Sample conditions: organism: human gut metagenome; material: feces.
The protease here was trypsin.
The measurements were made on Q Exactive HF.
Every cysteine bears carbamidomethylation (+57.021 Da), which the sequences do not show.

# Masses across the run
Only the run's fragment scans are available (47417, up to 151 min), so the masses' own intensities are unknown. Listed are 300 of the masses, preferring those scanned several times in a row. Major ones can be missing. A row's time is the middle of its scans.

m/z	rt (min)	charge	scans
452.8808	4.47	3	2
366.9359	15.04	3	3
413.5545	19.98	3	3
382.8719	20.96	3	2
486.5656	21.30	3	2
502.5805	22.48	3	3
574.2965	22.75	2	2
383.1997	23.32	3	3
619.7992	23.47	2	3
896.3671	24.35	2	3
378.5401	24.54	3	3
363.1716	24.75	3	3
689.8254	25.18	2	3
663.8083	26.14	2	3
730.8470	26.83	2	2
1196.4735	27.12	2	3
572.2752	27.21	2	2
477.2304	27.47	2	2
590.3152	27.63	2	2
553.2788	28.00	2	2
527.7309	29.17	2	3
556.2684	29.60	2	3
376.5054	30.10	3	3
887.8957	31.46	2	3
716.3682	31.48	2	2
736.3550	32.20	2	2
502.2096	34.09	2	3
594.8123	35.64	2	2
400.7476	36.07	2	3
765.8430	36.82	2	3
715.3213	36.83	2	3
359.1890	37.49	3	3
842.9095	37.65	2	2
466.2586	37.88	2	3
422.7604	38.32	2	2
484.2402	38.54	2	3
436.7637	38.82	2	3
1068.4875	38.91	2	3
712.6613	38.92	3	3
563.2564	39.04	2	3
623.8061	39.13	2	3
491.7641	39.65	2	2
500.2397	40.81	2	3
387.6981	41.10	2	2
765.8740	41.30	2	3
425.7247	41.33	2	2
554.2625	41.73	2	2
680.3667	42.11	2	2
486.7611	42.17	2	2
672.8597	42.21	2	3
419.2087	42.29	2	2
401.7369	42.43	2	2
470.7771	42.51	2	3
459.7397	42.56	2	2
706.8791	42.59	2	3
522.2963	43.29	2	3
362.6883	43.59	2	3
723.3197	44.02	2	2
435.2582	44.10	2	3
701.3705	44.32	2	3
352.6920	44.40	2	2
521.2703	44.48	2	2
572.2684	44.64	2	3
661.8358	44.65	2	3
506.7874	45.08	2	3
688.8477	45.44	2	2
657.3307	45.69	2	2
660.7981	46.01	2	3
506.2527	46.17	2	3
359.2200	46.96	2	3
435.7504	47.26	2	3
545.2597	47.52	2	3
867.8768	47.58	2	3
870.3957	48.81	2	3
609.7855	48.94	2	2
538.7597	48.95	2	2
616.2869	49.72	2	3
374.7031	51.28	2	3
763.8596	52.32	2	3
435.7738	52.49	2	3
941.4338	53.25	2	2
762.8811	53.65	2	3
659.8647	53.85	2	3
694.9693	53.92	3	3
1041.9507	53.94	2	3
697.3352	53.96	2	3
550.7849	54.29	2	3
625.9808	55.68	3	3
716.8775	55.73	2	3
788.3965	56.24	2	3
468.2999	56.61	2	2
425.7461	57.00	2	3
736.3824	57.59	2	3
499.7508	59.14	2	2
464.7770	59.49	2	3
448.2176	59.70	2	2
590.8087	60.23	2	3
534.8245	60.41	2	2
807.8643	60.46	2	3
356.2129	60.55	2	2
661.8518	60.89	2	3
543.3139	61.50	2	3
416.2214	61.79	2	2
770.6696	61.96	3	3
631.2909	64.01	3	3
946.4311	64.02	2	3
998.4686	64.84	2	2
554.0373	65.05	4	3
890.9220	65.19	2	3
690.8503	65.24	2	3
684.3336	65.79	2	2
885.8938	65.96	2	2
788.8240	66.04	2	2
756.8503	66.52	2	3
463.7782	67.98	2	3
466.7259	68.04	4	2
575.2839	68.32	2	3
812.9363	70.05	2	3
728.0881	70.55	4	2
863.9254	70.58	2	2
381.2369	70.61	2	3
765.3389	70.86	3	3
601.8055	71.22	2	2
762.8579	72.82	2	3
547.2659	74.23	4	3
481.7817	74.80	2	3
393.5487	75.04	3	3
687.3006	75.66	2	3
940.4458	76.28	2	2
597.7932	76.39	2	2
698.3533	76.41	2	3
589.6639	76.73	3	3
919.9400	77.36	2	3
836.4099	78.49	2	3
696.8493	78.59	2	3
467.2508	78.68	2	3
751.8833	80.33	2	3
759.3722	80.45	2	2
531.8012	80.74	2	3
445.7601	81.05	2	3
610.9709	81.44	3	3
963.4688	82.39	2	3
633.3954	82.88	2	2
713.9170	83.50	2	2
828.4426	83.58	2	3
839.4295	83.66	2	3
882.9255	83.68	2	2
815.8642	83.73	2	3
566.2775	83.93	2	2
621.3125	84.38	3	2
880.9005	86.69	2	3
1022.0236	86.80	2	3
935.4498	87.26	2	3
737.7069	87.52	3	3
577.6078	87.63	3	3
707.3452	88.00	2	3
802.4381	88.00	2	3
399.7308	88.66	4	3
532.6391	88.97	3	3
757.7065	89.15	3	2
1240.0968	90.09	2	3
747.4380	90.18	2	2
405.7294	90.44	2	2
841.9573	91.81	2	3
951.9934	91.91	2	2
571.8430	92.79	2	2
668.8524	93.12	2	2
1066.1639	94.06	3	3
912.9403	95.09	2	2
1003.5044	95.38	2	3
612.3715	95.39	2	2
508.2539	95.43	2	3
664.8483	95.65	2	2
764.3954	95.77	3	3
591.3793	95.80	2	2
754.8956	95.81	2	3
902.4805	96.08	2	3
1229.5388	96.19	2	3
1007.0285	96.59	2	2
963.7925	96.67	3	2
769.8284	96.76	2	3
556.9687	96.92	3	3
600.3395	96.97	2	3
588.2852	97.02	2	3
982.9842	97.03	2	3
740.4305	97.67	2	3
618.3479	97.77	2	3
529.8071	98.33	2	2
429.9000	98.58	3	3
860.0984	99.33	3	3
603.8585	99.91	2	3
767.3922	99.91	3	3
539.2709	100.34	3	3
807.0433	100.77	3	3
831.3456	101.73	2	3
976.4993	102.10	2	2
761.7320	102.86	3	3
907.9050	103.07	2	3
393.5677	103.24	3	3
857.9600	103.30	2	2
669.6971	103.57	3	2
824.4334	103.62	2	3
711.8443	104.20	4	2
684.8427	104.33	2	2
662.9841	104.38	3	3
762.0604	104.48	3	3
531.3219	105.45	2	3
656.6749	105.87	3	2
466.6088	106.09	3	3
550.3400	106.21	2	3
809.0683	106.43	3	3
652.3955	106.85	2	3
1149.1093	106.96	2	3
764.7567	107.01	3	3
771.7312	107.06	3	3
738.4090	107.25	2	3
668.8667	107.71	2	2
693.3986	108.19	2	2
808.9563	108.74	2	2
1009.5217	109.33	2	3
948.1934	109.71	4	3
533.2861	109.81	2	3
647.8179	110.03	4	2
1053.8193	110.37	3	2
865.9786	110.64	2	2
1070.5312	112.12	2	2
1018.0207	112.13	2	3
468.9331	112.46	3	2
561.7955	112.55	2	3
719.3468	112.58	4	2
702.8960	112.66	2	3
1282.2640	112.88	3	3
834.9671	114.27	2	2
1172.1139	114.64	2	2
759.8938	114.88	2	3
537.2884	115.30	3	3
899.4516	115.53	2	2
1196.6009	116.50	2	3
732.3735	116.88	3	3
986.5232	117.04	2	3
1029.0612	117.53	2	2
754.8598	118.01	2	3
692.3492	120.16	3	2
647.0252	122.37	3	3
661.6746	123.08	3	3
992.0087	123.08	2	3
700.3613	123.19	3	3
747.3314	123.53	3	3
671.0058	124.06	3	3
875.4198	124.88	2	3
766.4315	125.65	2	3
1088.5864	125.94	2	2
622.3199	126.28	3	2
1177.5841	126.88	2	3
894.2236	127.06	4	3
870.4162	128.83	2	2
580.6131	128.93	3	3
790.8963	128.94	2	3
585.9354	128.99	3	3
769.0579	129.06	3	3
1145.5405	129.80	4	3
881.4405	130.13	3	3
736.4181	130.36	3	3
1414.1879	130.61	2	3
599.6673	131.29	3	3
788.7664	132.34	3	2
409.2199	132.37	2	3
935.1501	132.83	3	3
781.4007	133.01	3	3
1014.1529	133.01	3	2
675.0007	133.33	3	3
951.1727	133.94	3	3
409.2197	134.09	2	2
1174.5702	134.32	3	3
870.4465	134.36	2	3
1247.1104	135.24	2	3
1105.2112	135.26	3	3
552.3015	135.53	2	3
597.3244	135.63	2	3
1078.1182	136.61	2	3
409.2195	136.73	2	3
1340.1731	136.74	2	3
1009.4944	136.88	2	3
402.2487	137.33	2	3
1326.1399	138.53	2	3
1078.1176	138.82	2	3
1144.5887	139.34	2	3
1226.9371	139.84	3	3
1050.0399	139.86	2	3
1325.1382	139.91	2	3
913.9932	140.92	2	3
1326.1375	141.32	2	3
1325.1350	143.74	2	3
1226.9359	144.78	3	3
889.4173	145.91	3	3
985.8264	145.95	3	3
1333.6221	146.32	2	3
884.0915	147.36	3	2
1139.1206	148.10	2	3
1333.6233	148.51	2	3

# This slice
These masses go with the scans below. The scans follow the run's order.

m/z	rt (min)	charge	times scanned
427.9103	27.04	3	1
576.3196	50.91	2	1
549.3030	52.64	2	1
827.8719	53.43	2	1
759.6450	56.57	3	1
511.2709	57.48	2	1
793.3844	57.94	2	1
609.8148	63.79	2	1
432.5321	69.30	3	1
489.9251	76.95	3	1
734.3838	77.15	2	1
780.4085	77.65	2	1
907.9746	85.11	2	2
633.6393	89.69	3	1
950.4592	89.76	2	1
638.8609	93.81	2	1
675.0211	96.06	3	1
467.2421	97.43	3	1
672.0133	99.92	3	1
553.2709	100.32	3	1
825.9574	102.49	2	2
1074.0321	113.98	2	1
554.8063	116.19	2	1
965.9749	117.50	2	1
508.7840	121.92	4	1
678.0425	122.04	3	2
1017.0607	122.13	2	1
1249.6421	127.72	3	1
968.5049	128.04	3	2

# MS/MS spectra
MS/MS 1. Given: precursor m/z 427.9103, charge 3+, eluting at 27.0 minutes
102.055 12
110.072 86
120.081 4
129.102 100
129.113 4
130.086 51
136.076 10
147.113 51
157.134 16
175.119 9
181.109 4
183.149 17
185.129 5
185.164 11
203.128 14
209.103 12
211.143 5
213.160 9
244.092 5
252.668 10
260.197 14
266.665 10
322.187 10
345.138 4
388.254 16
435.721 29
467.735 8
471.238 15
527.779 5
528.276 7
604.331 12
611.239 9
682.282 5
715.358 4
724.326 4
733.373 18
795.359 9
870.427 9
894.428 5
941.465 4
Fragment assignments: 147.113 = y(1) +K, 260.197 = y(2) +L, 388.254 = y(4) +GA, 604.331 = y(6) +TD, 733.373 = y(7) +E, 870.427 = y(8) +H, 435.721 = y(8)^2, 941.465 = y(9) +A, 471.238 = y(9)^2, 527.779 = y(10)^2 +L, 129.102 = y(1)-H2O, 130.086 = y(1)-NH3, 715.358 = y(7)-H2O, 211.143 = b(2)-NH3, 266.665 = b(5)-NH3^2, 467.735 = b(9)-NH3^2, 157.134 = int. LA-CO, 181.109 = int. AH-CO, 185.129 = int. LA, 185.164 = int. VL-CO, 209.103 = int. AH, 213.160 = int. VL, 244.092 = int. DGA, 322.187 = int. LAH, 345.138 = int. TDGA, 102.055 = imm(E), 110.072 = imm(H)
First choice: KVLAHETDGALK - very strong, 99%

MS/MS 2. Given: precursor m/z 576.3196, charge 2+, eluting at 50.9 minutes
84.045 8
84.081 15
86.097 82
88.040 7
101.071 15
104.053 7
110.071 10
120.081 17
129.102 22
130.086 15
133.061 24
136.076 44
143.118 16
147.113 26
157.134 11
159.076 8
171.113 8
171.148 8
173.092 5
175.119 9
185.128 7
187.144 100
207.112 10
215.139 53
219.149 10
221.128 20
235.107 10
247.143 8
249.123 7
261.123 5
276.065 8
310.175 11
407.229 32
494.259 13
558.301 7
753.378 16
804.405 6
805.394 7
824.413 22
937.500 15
Fragment assignments: 147.113 = y(1) +K, 310.175 = y(2) +Y, 407.229 = y(3) +P, 494.259 = y(4) +S, 753.378 = y(7) +STA, 824.413 = y(8) +A, 937.500 = y(9) +I, 215.139 = b(2) +TL, 129.102 = y(1)-H2O, 130.086 = y(1)-NH3, 187.144 = a(2), 157.134 = int. IA-CO, 159.076 = int. AS, 173.092 = int. TA, 185.128 = int. IA, 261.123 = int. PY, 84.081 = imm(K-NH3), 86.097 = imm(L/I), 136.076 = imm(Y)
First choice: TLIASTASPYK - very strong, 99%

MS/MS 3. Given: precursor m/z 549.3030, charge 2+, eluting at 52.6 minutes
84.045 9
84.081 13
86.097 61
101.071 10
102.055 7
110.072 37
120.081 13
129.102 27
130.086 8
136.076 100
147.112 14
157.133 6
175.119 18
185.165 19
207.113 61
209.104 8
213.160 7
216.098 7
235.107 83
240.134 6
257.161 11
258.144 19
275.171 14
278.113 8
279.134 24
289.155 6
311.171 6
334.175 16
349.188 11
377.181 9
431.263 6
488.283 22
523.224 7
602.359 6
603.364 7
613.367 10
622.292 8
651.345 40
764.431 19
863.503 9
Fragment assignments: 147.112 = y(1) +K, 275.171 = y(2) +Q, 431.263 = y(4) +GV, 488.283 = y(5) +G, 651.345 = y(6) +Y, 764.431 = y(7) +I, 863.503 = y(8) +V, 235.107 = b(2) +YA, 334.175 = b(3) +V, 129.102 = y(1)-H2O, 130.086 = y(1)-NH3, 257.161 = y(2)-H2O, 258.144 = y(2)-NH3, 207.113 = a(2), 185.165 = int. VI-CO, 213.160 = int. VI, 278.113 = int. YGG, 377.181 = int. YGGV, 84.045 = imm(Q-NH3), 84.081 = imm(K-NH3), 86.097 = imm(L/I), 101.071 = imm(Q), 136.076 = imm(Y)
First choice: YAVIYGGVQK - very strong, 99%

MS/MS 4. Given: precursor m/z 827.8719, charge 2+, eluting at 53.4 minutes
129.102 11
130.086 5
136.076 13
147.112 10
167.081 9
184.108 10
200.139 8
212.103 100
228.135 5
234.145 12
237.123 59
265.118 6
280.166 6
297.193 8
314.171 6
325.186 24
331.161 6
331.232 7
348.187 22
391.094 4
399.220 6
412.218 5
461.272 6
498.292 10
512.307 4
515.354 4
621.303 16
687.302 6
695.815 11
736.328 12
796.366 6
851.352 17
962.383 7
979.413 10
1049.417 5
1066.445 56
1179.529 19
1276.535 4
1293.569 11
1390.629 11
Fragment assignments: 147.112 = y(1) +K, 234.145 = y(2) +S, 348.187 = y(3) +N, 461.272 = y(4) +I, 621.303 = y(5) +C, 736.328 = y(6) +D, 851.352 = y(7) +D, 979.413 = y(8) +Q, 1066.445 = y(9) +S, 1179.529 = y(10) +I, 1293.569 = y(11) +N, 1390.629 = y(12) +P, 695.815 = y(12)^2, 265.118 = b(2) +TY, 129.102 = y(1)-H2O, 130.086 = y(1)-NH3, 331.161 = y(3)-NH3, 962.383 = y(8)-NH3, 1049.417 = y(9)-NH3, 1276.535 = y(11)-NH3, 687.302 = y(12)-NH3^2, 237.123 = a(2), 184.108 = int. PN-CO, 200.139 = int. NI-CO, 212.103 = int. PN, 228.135 = int. NI, 325.186 = int. PNI, 391.094 = int. DDC, 412.218 = int. PNIS, 136.076 = imm(Y)
First choice: TYPNISQDDCINSK - very strong, 99%

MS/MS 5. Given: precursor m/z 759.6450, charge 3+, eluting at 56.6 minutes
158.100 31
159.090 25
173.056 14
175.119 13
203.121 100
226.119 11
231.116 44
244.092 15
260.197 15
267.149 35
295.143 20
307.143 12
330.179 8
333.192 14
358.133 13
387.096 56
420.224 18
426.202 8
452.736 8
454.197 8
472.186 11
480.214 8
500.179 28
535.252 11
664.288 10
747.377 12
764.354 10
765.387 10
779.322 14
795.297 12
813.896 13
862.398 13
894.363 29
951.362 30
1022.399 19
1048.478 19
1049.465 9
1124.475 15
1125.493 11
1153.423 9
Fragment assignments: 333.192 = y(2) +WK, 420.224 = y(3) +S, 535.252 = y(4) +D, 664.288 = y(5) +E, 779.322 = y(6) +D, 894.363 = y(7) +D, 951.362 = y(8) +G, 1022.399 = y(9) +A, 231.116 = b(2) +MV, 330.179 = b(3) +V, 1124.475 = b(11), 203.121 = a(2), 173.056 = int. GD, 244.092 = int. AGD, 159.090 = imm(W)
First choice: MVVAGDHANNDMAGDDEDSWK - very strong, 99%

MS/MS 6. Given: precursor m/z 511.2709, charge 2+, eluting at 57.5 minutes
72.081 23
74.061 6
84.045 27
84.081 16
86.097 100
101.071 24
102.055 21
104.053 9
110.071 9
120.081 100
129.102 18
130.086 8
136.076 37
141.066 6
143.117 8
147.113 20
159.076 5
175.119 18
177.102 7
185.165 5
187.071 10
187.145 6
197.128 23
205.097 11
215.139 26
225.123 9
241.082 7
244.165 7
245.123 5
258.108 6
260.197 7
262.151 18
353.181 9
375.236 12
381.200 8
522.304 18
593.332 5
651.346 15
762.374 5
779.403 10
Fragment assignments: 175.119 = y(1) +R, 262.151 = y(2) +S, 375.236 = y(3) +I, 522.304 = y(4) +F, 651.346 = y(5) +E, 779.403 = y(6) +Q, 245.123 = y(2)-NH3, 762.374 = y(6)-NH3, 381.200 = y(6)-H2O^2, 225.123 = b(2)-H2O, 353.181 = b(3)-H2O, 102.055 = a(1), 215.139 = a(2), 258.108 = int. QE, 84.045 = imm(E-H2O), 86.097 = imm(L/I), 101.071 = imm(Q), 120.081 = imm(F)
First choice: ELQEFISR - very strong, 99%

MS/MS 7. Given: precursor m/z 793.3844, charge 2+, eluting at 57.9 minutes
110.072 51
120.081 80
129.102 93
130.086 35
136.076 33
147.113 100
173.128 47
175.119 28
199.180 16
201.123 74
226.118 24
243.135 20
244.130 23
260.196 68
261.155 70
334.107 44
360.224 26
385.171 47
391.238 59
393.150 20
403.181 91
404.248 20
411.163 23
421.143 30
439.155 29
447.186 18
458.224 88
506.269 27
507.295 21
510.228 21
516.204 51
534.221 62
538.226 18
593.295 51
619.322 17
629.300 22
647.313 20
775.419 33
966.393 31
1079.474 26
Fragment assignments: 147.113 = y(1) +K, 261.155 = y(2) +N, 360.224 = y(3) +V, 507.295 = y(4) +F, 439.155 = b(4), 538.226 = b(5) +V, 966.393 = b(10), 1079.474 = b(11) +L, 129.102 = y(1)-H2O, 130.086 = y(1)-NH3, 244.130 = y(2)-NH3, 421.143 = b(4)-H2O, 411.163 = a(4), 510.228 = a(5), 110.072 = imm(H), 120.081 = imm(F)
First choice: EGDHVNAGDALFVNK - very strong, 99%

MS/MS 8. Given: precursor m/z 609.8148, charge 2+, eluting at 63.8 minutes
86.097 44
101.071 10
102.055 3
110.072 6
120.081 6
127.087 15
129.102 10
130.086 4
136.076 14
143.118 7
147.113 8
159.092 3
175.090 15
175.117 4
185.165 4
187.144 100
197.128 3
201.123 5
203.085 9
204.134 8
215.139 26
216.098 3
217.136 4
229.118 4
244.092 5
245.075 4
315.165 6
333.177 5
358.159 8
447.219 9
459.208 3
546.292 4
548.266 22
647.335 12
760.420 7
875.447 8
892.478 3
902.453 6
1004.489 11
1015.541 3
Fragment assignments: 147.113 = y(1) +K, 204.134 = y(2) +G, 333.177 = y(3) +E, 447.219 = y(4) +N, 548.266 = y(5) +T, 647.335 = y(6) +V, 760.420 = y(7) +L, 875.447 = y(8) +D, 1004.489 = y(9) +E, 215.139 = b(2) +TL, 459.208 = b(4) +ED, 129.102 = y(1)-H2O, 130.086 = y(1)-NH3, 315.165 = y(3)-H2O, 197.128 = b(2)-H2O, 187.144 = a(2), 201.123 = int. VT, 216.098 = int. TN, 229.118 = int. DL, 244.092 = int. NE, 245.075 = int. ED, 358.159 = int. LED, 86.097 = imm(L/I), 102.055 = imm(E)
First choice: TLEDLVTNEGK - very strong, 99%

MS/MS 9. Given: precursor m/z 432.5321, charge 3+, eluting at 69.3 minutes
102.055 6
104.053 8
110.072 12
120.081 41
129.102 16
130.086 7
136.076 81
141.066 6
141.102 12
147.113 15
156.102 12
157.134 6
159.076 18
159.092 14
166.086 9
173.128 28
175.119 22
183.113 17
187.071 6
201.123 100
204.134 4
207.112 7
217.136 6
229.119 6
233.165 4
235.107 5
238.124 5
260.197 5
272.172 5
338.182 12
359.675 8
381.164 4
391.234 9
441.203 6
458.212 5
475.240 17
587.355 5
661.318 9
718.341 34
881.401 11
Fragment assignments: 175.119 = y(1) +R, 338.182 = y(2) +Y, 475.240 = y(3) +H, 238.124 = y(3)^2, 661.318 = y(4) +W, 718.341 = y(5) +G, 359.675 = y(5)^2, 881.401 = y(6) +Y, 441.203 = y(6)^2, 229.119 = b(2) +DI, 458.212 = y(3)-NH3, 201.123 = a(2), 159.076 = int. DA-CO, 187.071 = int. DA, 207.112 = int. AY-CO, 235.107 = int. AY, 381.164 = int. GWH, 110.072 = imm(H), 136.076 = imm(Y), 159.092 = imm(W)
First choice: DIDAYGWHYR - very strong, 99%

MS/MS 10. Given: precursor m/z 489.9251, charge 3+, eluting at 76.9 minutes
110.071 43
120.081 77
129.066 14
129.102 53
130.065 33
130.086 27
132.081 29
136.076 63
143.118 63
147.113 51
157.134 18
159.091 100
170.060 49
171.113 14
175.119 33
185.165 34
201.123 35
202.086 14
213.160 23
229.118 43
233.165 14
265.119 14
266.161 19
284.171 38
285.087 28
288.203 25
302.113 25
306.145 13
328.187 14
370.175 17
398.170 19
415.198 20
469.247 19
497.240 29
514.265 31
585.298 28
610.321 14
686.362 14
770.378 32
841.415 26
Fragment assignments: 147.113 = y(1) +K, 284.171 = y(2) +H, 585.298 = y(5) +ATE, 770.378 = y(7) +GQ, 841.415 = y(8) +A, 302.113 = b(2) +WD, 415.198 = b(3) +L, 514.265 = b(4) +V, 129.102 = y(1)-H2O, 130.086 = y(1)-NH3, 266.161 = y(2)-H2O, 497.240 = y(4)-NH3, 328.187 = int. DLV, 110.071 = imm(H), 159.091 = imm(W)
First choice: WDLVLAGQATEHK - very strong, 99%

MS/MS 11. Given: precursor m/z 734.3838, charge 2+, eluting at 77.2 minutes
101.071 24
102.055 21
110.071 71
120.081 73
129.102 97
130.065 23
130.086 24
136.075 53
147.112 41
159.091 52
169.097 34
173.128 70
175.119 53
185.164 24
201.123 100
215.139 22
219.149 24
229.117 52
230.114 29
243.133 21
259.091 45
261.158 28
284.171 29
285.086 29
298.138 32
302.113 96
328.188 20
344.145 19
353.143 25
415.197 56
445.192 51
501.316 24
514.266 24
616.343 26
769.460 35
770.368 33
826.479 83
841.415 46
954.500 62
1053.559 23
Same neutral mass as scan 10, in a different charge state and at about the same time. The peaks in common include scan 10's b(2), b(3), b(4), y(1), y(2), y(7) and y(8).
Fragment assignments: 147.112 = y(1) +K, 284.171 = y(2) +H, 770.368 = y(7), 841.415 = y(8) +A, 1053.559 = y(10) +VL, 302.113 = b(2) +WD, 415.197 = b(3) +L, 514.266 = b(4) +V, 954.500 = b(9), 129.102 = y(1)-H2O, 130.086 = y(1)-NH3, 328.188 = int. DLV, 101.071 = imm(Q), 102.055 = imm(E), 110.071 = imm(H), 159.091 = imm(W)
First choice: WDLVLAGQATEHK - very strong, 99%

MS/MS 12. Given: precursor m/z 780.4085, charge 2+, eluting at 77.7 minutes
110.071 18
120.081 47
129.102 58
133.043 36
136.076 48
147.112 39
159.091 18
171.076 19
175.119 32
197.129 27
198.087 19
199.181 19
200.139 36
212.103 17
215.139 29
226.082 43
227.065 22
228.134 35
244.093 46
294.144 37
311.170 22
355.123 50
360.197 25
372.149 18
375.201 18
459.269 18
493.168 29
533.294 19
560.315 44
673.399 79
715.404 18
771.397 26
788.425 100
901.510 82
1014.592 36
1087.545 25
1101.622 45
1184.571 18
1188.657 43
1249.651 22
Fragment assignments: 175.119 = y(1) +R, 360.197 = y(3) +QG, 459.269 = y(4) +V, 560.315 = y(5) +T, 673.399 = y(6) +L, 788.425 = y(7) +D, 901.510 = y(8) +I, 1014.592 = y(9) +L, 1101.622 = y(10) +S, 1188.657 = y(11) +S, 244.093 = b(2) +QD, 372.149 = b(3) +Q, 226.082 = b(2)-H2O, 227.065 = b(2)-NH3, 355.123 = b(3)-NH3, 771.397 = p-H2O^2, 197.129 = int. LT-H2O, 200.139 = int. VQ-CO, 215.139 = int. LT, 228.134 = int. VQ
First choice: QDQSSLIDLTVQGR - very strong, 99%

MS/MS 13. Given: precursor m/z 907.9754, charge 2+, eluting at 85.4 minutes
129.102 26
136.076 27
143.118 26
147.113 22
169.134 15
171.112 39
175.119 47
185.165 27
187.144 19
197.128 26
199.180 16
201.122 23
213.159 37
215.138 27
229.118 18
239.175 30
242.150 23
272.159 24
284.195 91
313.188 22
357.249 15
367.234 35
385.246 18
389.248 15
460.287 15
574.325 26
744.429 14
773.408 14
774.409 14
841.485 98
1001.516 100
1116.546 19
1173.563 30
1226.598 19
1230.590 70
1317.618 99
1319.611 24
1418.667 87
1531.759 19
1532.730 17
Fragment assignments: 175.119 = y(1) +R, 389.248 = y(3) +TI, 460.287 = y(4) +A, 574.325 = y(5) +N, 744.429 = y(7) +GI, 841.485 = y(8) +P, 1001.516 = y(9) +C, 1116.546 = y(10) +D, 1173.563 = y(11) +G, 1230.590 = y(12) +G, 1317.618 = y(13) +S, 1418.667 = y(14) +T, 1531.759 = y(15) +L, 171.112 = b(2) +IG, 284.195 = b(3) +I, 143.118 = a(2), 187.144 = int. LT-CO, 197.128 = int. LT-H2O, 215.138 = int. LT, 385.246 = int. GILT
First choice: IGILTSGGDCPGINATIR - very strong, 99%

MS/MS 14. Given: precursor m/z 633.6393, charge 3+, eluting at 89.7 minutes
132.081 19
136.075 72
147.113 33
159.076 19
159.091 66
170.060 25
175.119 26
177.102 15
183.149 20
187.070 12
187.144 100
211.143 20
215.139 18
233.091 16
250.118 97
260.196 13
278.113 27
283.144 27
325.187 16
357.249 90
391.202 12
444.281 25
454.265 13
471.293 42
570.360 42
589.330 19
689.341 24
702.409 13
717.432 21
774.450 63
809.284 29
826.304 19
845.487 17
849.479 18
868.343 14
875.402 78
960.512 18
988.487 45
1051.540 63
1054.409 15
Fragment assignments: 147.113 = y(1) +K, 260.196 = y(2) +L, 357.249 = y(3) +P, 471.293 = y(4) +N, 570.360 = y(5) +V, 717.432 = y(6) +F, 774.450 = y(7) +G, 845.487 = y(8) +A, 960.512 = y(9) +D, 826.304 = b(7), 454.265 = y(4)-NH3, 809.284 = b(7)-NH3, 325.187 = int. NPL, 159.091 = imm(W)
First choice: WNTHDDGLDAGFVNPLK - very strong, 99%

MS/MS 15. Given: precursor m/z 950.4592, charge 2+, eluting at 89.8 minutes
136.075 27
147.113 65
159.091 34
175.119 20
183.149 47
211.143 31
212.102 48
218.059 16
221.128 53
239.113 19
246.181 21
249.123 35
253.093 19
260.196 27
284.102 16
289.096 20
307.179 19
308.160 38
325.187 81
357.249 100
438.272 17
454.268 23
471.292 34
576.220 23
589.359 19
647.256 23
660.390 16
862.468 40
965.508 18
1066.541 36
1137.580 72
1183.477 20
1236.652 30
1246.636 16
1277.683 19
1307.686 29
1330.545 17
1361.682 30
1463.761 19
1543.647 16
Fragment assignments: 147.113 = y(1) +K, 260.196 = y(2) +L, 357.249 = y(3) +P, 471.292 = y(4) +N, 454.268 = y(4)-NH3, 284.102 = b(2)-NH3, 325.187 = int. NPL, 159.091 = imm(W)
First choice: WNTHDDGLDAGFVNPLK picked at isotope +1 - moderate, 75%

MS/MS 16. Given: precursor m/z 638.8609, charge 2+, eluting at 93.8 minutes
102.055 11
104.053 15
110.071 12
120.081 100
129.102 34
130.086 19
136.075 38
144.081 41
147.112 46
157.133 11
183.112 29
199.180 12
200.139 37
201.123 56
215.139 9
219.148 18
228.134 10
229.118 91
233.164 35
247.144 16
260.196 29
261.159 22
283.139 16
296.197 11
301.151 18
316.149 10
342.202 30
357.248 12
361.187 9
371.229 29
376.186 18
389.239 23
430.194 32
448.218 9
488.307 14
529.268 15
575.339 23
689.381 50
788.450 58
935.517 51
Fragment assignments: 147.112 = y(1) +K, 260.196 = y(2) +I, 389.239 = y(3) +E, 488.307 = y(4) +V, 575.339 = y(5) +S, 689.381 = y(6) +N, 788.450 = y(7) +V, 935.517 = y(8) +F, 229.118 = b(2) +LD, 342.202 = b(3) +I, 129.102 = y(1)-H2O, 130.086 = y(1)-NH3, 371.229 = y(3)-H2O, 201.123 = a(2), 219.148 = int. FV-CO, 233.164 = int. IF-CO, 247.144 = int. FV, 261.159 = int. IF, 283.139 = int. VNS-H2O, 301.151 = int. VNS, 316.149 = int. SVE, 361.187 = int. FVN, 376.186 = int. DIF, 430.194 = int. NSVE, 448.218 = int. FVNS, 102.055 = imm(E), 120.081 = imm(F)
First choice: LDIFVNSVEIK - very strong, 99%

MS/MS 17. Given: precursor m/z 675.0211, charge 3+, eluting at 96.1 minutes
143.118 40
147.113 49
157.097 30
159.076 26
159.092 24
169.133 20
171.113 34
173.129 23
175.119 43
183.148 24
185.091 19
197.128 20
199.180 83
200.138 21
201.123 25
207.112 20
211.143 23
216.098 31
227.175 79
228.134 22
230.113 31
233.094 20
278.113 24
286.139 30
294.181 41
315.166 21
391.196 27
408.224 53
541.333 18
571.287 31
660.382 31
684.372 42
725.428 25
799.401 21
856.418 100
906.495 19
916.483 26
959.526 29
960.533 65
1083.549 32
Fragment assignments: 147.113 = y(1) +K, 294.181 = y(2) +F, 408.224 = y(3) +N, 571.287 = y(4) +Y, 684.372 = y(5) +L, 799.401 = y(6) +D, 856.418 = y(7) +G, 1083.549 = y(10) +GGI, 227.175 = b(2) +IL, 541.333 = b(5) +VNT, 391.196 = y(3)-NH3, 199.180 = a(2), 143.118 = int. GI-CO, 157.097 = int. PS-CO, 171.113 = int. GI, 185.091 = int. PS, 216.098 = int. NT, 228.134 = int. GGI, 278.113 = int. YN, 286.139 = int. TPS, 315.166 = int. VNT
First choice: ILVNTPSSQGGIGDLYNFK - very strong, 99%

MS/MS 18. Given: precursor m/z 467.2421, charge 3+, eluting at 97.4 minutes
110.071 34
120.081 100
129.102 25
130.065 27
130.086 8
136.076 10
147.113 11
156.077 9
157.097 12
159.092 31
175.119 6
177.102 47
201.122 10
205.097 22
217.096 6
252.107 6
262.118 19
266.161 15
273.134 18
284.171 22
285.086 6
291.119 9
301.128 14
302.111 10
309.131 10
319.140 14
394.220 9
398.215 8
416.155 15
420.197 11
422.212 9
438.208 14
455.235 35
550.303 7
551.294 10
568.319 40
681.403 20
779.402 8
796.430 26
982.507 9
Fragment assignments: 147.113 = y(1) +K, 284.171 = y(2) +H, 398.215 = y(3) +N, 455.235 = y(4) +G, 568.319 = y(5) +L, 681.403 = y(6) +I, 796.430 = y(7) +D, 982.507 = y(8) +W, 157.097 = b(2) +VG, 130.086 = y(1)-NH3, 266.161 = y(2)-H2O, 438.208 = y(4)-NH3, 551.294 = y(5)-NH3, 779.402 = y(7)-NH3, 129.102 = a(2), 177.102 = int. GF-CO, 205.097 = int. GF, 252.107 = int. NH, 262.118 = int. FN, 273.134 = int. NW-CO, 301.128 = int. NW, 302.111 = int. WD, 309.131 = int. GNH, 319.140 = int. GFN, 416.155 = int. NWD, 422.212 = int. LGNH, 110.071 = imm(H), 120.081 = imm(F), 159.092 = imm(W)
First choice: VGFNWDILGNHK - very strong, 99%

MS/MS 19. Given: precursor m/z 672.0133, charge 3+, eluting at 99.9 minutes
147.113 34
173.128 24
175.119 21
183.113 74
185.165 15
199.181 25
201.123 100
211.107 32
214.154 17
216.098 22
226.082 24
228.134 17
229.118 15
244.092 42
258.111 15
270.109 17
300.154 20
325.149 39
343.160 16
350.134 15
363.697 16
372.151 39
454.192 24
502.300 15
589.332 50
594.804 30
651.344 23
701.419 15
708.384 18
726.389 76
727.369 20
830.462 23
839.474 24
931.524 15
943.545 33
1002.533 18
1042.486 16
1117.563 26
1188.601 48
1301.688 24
Fragment assignments: 147.113 = y(1) +K, 502.300 = y(5), 589.332 = y(6) +S, 726.389 = y(7) +H, 363.697 = y(7)^2, 839.474 = y(8) +I, 1002.533 = y(9) +Y, 1117.563 = y(10) +D, 1188.601 = y(11) +A, 594.804 = y(11)^2, 1301.688 = y(12) +I, 651.344 = y(12)^2, 229.118 = b(2) +EV, 343.160 = b(3) +N, 708.384 = y(7)-H2O, 211.107 = b(2)-H2O, 325.149 = b(3)-H2O, 454.192 = b(4)-H2O, 201.123 = a(2), 216.098 = int. SGA, 226.082 = int. NE-H2O, 228.134 = int. NI, 244.092 = int. NE, 300.154 = int. IAD, 350.134 = int. ADY, 372.151 = int. NEQ
First choice: EVNEQIIADYIHSGANIK - very strong, 99%

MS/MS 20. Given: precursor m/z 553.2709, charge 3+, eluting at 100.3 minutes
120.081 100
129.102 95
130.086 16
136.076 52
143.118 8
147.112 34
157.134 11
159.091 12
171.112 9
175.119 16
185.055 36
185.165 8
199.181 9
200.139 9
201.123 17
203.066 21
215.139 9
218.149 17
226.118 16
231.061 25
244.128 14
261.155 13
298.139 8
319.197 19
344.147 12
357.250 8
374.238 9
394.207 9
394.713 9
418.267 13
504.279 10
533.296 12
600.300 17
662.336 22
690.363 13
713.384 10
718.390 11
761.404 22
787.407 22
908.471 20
Fragment assignments: 147.112 = y(1) +K, 218.149 = y(2) +A, 319.197 = y(3) +T, 418.267 = y(4) +V, 533.296 = y(5) +D, 662.336 = y(6) +E, 761.404 = y(7) +V, 908.471 = y(8) +F, 231.061 = b(2) +DD, 344.147 = b(3) +I, 129.102 = y(1)-H2O, 130.086 = y(1)-NH3, 200.139 = y(2)-H2O, 201.123 = y(2)-NH3, 203.066 = a(2), 244.128 = int. DK, 504.279 = int. KFVE, 120.081 = imm(F), 136.076 = imm(Y)
First choice: DDIYDKFVEDVTAK - very strong, 99%

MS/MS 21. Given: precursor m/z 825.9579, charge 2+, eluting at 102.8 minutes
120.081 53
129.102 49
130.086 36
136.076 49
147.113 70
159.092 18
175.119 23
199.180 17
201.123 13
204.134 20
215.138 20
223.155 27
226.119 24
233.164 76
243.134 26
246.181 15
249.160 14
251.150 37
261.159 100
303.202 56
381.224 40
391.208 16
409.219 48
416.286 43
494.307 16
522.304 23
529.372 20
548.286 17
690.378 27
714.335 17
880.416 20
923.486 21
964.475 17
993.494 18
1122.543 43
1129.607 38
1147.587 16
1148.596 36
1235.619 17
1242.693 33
Fragment assignments: 147.113 = y(1) +K, 246.181 = y(2) +V, 303.202 = y(3) +G, 416.286 = y(4) +L, 529.372 = y(5) +I, 1129.607 = y(10), 1242.693 = y(11) +L, 690.378 = y(12)^2 +H, 409.219 = b(4), 522.304 = b(5) +L, 880.416 = b(8) +NDE, 993.494 = b(9) +L, 1122.543 = b(10) +E, 1235.619 = b(11) +I, 129.102 = y(1)-H2O, 130.086 = y(1)-NH3, 391.208 = b(4)-H2O, 381.224 = a(4), 494.307 = a(5), 215.138 = int. TL, 223.155 = int. LH-CO, 243.134 = int. EL, 251.150 = int. LH
First choice: GTLHLNDELEILGVK - very strong, 99%

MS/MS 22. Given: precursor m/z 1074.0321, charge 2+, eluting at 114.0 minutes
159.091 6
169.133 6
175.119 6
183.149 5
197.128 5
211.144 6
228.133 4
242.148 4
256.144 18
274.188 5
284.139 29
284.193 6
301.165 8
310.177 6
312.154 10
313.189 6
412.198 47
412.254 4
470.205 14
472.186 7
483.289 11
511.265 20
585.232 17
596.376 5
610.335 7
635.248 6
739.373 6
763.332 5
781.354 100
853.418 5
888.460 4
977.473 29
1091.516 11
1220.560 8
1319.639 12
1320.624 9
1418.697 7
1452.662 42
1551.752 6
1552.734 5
Fragment assignments: 310.177 = y(2) +YK, 470.205 = y(3) +C, 585.232 = y(4) +D, 781.354 = y(6) +PV, 977.473 = y(8) +PV, 1091.516 = y(9) +N, 1220.560 = y(10) +E, 1319.639 = y(11) +V, 1418.697 = y(12) +V, 169.133 = int. PV-CO, 183.149 = int. LP-CO, 197.128 = int. PV, 211.144 = int. LP, 228.133 = int. QV, 256.144 = int. PW-CO, 284.139 = int. PW, 312.154 = int. PVD, 412.198 = int. PWQ, 472.186 = int. PVDC, 511.265 = int. PWQV, 610.335 = int. PWQVV, 635.248 = int. PVDCY, 739.373 = int. PWQVVE, 159.091 = imm(W)
First choice: FGLPWQVVENPVPVDCYK - very strong, 99%

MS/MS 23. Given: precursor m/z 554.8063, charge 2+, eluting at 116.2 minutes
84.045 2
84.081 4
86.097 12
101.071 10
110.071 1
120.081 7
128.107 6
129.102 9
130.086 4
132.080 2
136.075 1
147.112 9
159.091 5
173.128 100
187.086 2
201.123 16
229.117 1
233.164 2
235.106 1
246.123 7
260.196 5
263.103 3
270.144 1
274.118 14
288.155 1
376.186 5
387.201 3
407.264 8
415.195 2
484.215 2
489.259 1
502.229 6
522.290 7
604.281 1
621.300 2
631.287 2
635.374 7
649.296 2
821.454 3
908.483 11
Fragment assignments: 147.112 = y(1) +K, 260.196 = y(2) +L, 407.264 = y(3) +F, 522.290 = y(4) +D, 635.374 = y(5) +L, 821.454 = y(6) +W, 908.483 = y(7) +S, 201.123 = b(2) +TV, 288.155 = b(3) +S, 129.102 = y(1)-H2O, 130.086 = y(1)-NH3, 270.144 = b(3)-H2O, 173.128 = a(2), 229.117 = int. LD, 235.106 = int. DF-CO, 246.123 = int. SW-CO, 263.103 = int. DF, 274.118 = int. SW, 376.186 = int. LDF, 387.201 = int. SWL, 415.195 = int. WLD, 502.229 = int. SWLD, 84.081 = imm(K-NH3), 86.097 = imm(L/I), 120.081 = imm(F), 159.091 = imm(W)
First choice: TVSWLDFLK - very strong, 99%

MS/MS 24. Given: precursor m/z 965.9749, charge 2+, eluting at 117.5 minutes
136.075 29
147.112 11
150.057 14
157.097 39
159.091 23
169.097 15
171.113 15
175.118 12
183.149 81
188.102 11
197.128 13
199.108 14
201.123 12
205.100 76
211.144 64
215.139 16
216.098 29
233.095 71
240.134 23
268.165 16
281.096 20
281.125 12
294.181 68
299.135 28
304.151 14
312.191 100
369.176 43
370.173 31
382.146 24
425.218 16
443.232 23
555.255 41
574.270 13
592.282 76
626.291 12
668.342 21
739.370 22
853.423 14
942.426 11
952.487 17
Fragment assignments: 150.057 = y(1) +M, 281.096 = y(2) +M, 382.146 = y(3) +T, 592.282 = y(5) +PI, 216.098 = b(2) +NT, 942.426 = b(9), 574.270 = y(5)-H2O, 299.135 = b(3)-H2O, 370.173 = b(4)-H2O, 188.102 = a(2), 240.134 = int. APA, 294.181 = int. PIT-H2O, 312.191 = int. PIT, 369.176 = int. PAAE, 443.232 = int. PITM, 555.255 = int. PAAEW, 668.342 = int. PAAEWI, 159.091 = imm(W)
First choice: NTTAPAAEWIAGGVPITMM - strong, 90%

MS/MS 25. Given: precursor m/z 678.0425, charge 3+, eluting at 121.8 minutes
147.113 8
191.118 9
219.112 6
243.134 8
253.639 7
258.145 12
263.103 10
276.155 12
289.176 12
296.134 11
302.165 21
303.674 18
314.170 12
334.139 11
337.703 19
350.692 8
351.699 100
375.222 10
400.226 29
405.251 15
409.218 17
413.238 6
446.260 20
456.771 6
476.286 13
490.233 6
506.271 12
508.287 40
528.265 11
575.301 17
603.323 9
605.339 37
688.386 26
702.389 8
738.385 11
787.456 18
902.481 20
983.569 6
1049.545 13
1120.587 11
Fragment assignments: 147.113 = y(1) +K, 276.155 = y(2) +E, 375.222 = y(3) +V, 446.260 = y(4) +A, 575.301 = y(5) +E, 688.386 = y(6) +L, 787.456 = y(7) +V, 902.481 = y(8) +D, 1049.545 = y(9) +F, 1120.587 = y(10) +A, 296.134 = b(3) +TGH, 409.218 = b(4) +L, 508.287 = b(5) +V, 605.339 = b(6) +P, 702.389 = b(7) +P, 351.699 = b(7)^2, 400.226 = b(8)^2 +P, 456.771 = b(9)^2 +L, 983.569 = b(10) +A, 258.145 = y(2)-H2O, 191.118 = int. AF-CO, 219.112 = int. AF, 243.134 = int. LE, 263.103 = int. FD, 314.170 = int. LEA, 334.139 = int. AFD, 405.251 = int. PPPL, 413.238 = int. VLEA, 476.286 = int. PPPLA
First choice: TGHLVPPPLAFDVLEAVEK - very strong, 99%

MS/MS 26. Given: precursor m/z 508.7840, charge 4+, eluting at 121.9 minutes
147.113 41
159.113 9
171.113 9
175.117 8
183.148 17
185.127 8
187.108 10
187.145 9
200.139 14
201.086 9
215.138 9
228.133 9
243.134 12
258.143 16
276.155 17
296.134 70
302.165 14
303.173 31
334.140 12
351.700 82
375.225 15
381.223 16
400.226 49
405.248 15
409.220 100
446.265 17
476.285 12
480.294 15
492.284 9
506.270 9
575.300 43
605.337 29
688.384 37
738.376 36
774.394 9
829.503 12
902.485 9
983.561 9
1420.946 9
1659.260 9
Same neutral mass as scan 25, in a different charge state and at about the same time. Shared peaks include that scan's b(10), y(1), y(2), y(3), y(4), y(5), y(6) and y(8).
Fragment assignments: 147.113 = y(1) +K, 276.155 = y(2) +E, 375.225 = y(3) +V, 446.265 = y(4) +A, 575.300 = y(5) +E, 688.384 = y(6) +L, 902.485 = y(8) +DV, 296.134 = b(3) +TGH, 409.220 = b(4) +L, 605.337 = b(6) +VP, 303.173 = b(6)^2, 351.700 = b(7)^2 +P, 400.226 = b(8)^2 +P, 983.561 = b(10) +LA, 492.284 = b(10)^2, 258.143 = y(2)-H2O, 381.223 = a(4), 171.113 = int. AV, 185.127 = int. LA, 201.086 = int. EA, 215.138 = int. LE-CO, 243.134 = int. LE, 334.140 = int. AFD, 405.248 = int. PPPL, 476.285 = int. PPPLA
First choice: TGHLVPPPLAFDVLEAVEK - very strong, 98%

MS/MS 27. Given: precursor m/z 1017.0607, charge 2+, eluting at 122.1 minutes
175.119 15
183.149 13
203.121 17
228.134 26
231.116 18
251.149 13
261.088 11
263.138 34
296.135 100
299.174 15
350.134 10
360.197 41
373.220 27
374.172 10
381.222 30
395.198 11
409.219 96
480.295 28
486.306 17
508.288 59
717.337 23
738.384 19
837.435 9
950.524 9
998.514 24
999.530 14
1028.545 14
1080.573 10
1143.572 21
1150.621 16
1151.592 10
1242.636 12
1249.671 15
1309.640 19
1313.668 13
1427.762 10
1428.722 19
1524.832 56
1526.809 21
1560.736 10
Fragment assignments: 1427.762 = y(13), 1524.832 = y(14) +P, 296.135 = b(3) +TGH, 409.219 = b(4) +L, 508.288 = b(5) +V, 381.222 = a(4), 480.295 = a(5)
First choice: TGHLVPPPLAFDVLEAVEK picked at isotope +1 - weak, 60%

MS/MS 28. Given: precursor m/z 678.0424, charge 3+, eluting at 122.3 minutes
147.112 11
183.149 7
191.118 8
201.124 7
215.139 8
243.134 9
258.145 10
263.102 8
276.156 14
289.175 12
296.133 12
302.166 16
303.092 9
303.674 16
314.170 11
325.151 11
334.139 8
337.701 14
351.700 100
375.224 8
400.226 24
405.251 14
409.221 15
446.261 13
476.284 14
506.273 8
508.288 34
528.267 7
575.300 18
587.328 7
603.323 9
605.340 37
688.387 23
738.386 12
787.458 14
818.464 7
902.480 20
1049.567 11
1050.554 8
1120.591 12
The same precursor as scan 25. Shared peaks include that scan's y(2), y(3), y(4), y(5), y(6), y(7), y(8) and y(10).
Fragment assignments: 147.112 = y(1) +K, 276.156 = y(2) +E, 375.224 = y(3) +V, 446.261 = y(4) +A, 575.300 = y(5) +E, 688.387 = y(6) +L, 787.458 = y(7) +V, 902.480 = y(8) +D, 1120.591 = y(10) +AF, 296.133 = b(3) +TGH, 409.221 = b(4) +L, 508.288 = b(5) +V, 605.340 = b(6) +P, 351.700 = b(7)^2 +P, 400.226 = b(8)^2 +P, 258.145 = y(2)-H2O, 587.328 = b(6)-H2O, 215.139 = int. LE-CO, 243.134 = int. LE, 263.102 = int. FD, 314.170 = int. LEA, 334.139 = int. AFD, 405.251 = int. PPPL, 476.284 = int. PPPLA
First choice: TGHLVPPPLAFDVLEAVEK - very strong, 99%

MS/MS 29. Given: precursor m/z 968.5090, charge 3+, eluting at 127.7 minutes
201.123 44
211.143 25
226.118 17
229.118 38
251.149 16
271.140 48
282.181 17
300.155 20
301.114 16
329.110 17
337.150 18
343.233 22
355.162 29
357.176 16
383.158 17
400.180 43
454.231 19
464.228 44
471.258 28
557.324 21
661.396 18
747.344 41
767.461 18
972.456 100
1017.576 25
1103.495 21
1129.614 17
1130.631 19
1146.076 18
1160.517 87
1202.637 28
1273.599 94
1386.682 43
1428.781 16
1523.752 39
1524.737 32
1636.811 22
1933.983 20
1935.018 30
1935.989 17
Fragment assignments: 464.228 = y(4), 747.344 = y(7) +PAD, 972.456 = y(9) +PQ, 1103.495 = y(10) +M, 1160.517 = y(11) +G, 1273.599 = y(12) +L, 1386.682 = y(13) +I, 1523.752 = y(14) +H, 1933.983 = y(18), 229.118 = b(2) +VE, 400.180 = b(4) +NG, 383.158 = b(4)-NH3, 201.123 = a(2), 226.118 = int. PQ, 251.149 = int. LH, 271.140 = int. NGV, 300.155 = int. LAD, 301.114 = int. ENG, 357.176 = int. ADVA
First choice: VENGVLADVAPSILHILGMPQPADMTGR picked at isotope +2 - strong, 90%

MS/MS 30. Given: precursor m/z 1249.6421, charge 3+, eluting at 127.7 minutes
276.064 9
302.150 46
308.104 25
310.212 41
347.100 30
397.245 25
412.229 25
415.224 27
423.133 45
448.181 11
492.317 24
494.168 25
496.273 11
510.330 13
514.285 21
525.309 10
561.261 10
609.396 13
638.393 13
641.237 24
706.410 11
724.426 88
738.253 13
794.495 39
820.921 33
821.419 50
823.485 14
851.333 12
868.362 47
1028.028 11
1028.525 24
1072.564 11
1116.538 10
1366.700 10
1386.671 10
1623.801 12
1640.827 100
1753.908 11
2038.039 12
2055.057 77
Fragment assignments: 412.229 = y(4), 525.309 = y(5) +L, 638.393 = y(6) +I, 794.495 = y(8) +GV, 1640.827 = y(16), 820.921 = y(16)^2, 1753.908 = y(17) +L, 2055.057 = y(20) +PGF, 1028.028 = y(20)^2, 308.104 = b(2) +FC, 423.133 = b(3) +D, 494.168 = b(4) +A, 641.237 = b(5) +F, 868.362 = b(7) +NI, 1623.801 = y(16)-NH3, 2038.039 = y(20)-NH3, 738.253 = b(6)-NH3, 851.333 = b(7)-NH3, 276.064 = int. CD, 302.150 = int. PGF, 310.212 = int. PLV, 347.100 = int. CDA, 397.245 = int. PLVS, 448.181 = int. DAFN, 609.396 = int. PLVSLV, 821.419 = y(16)^2+i, 1028.525 = y(20)^2+i
First choice: FCDAFNIPLVSLVDVPGFLPGTGQEYNGVILHGAK picked at isotope +2 - strong, 90%

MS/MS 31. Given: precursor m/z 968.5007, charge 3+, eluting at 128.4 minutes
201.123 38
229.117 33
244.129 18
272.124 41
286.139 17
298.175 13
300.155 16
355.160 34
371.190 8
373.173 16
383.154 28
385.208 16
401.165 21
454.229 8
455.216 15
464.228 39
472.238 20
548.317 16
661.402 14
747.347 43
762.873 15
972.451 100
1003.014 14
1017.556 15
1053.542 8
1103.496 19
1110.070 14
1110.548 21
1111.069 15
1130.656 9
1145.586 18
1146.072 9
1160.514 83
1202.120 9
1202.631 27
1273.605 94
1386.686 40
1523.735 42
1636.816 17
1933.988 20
Fragment assignments: 464.228 = y(4), 747.347 = y(7) +PAD, 972.451 = y(9) +PQ, 1103.496 = y(10) +M, 1160.514 = y(11) +G, 1273.605 = y(12) +L, 1386.686 = y(13) +I, 1523.735 = y(14) +H, 1636.816 = y(15) +L, 1933.988 = y(18) +PSI, 1003.014 = y(19)^2 +A, 1110.070 = y(21)^2 +DV, 1145.586 = y(22)^2 +A, 1202.120 = y(23)^2 +L, 229.117 = b(2) +VE, 401.165 = b(4) +N[Deamidated]G, 383.154 = b(4)-H2O, 201.123 = a(2), 373.173 = a(4), 272.124 = int. N[Deamidated]GV, 286.139 = int. ADV, 298.175 = int. PSI, 300.155 = int. LAD, 385.208 = int. N[Deamidated]GVL, 548.317 = int. PSILH, 661.402 = int. PSILHI, 1202.631 = y(23)^2+i
First choice: VEN[Deamidated]GVLADVAPSILHILGMPQPADMTGR picked at isotope +1 - strong, 90%

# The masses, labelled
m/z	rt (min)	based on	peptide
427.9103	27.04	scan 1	KVLAHETDGALK
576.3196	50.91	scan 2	TLIASTASPYK
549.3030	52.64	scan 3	YAVIYGGVQK
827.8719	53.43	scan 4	TYPNISQDDCINSK
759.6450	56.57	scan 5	MVVAGDHANNDMAGDDEDSWK
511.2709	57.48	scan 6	ELQEFISR
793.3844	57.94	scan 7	EGDHVNAGDALFVNK
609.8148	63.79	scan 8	TLEDLVTNEGK
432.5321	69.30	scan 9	DIDAYGWHYR
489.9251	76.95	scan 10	WDLVLAGQATEHK
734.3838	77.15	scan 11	WDLVLAGQATEHK
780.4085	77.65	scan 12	QDQSSLIDLTVQGR
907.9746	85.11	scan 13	IGILTSGGDCPGINATIR
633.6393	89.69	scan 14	WNTHDDGLDAGFVNPLK
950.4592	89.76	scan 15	WNTHDDGLDAGFVNPLK picked at isotope +1 (uncertain)
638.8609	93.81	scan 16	LDIFVNSVEIK
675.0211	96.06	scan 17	ILVNTPSSQGGIGDLYNFK
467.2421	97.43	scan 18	VGFNWDILGNHK
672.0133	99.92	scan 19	EVNEQIIADYIHSGANIK
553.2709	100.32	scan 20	DDIYDKFVEDVTAK
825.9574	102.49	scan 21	GTLHLNDELEILGVK
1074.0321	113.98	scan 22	FGLPWQVVENPVPVDCYK
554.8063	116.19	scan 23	TVSWLDFLK
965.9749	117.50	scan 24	NTTAPAAEWIAGGVPITMM
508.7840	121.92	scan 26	TGHLVPPPLAFDVLEAVEK
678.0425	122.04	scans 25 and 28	TGHLVPPPLAFDVLEAVEK
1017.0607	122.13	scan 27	TGHLVPPPLAFDVLEAVEK picked at isotope +1 (uncertain)
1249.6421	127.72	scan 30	FCDAFNIPLVSLVDVPGFLPGTGQEYNGVILHGAK picked at isotope +2
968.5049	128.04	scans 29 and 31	VEN[Deamidated]GVLADVAPSILHILGMPQPADMTGR picked at isotope +1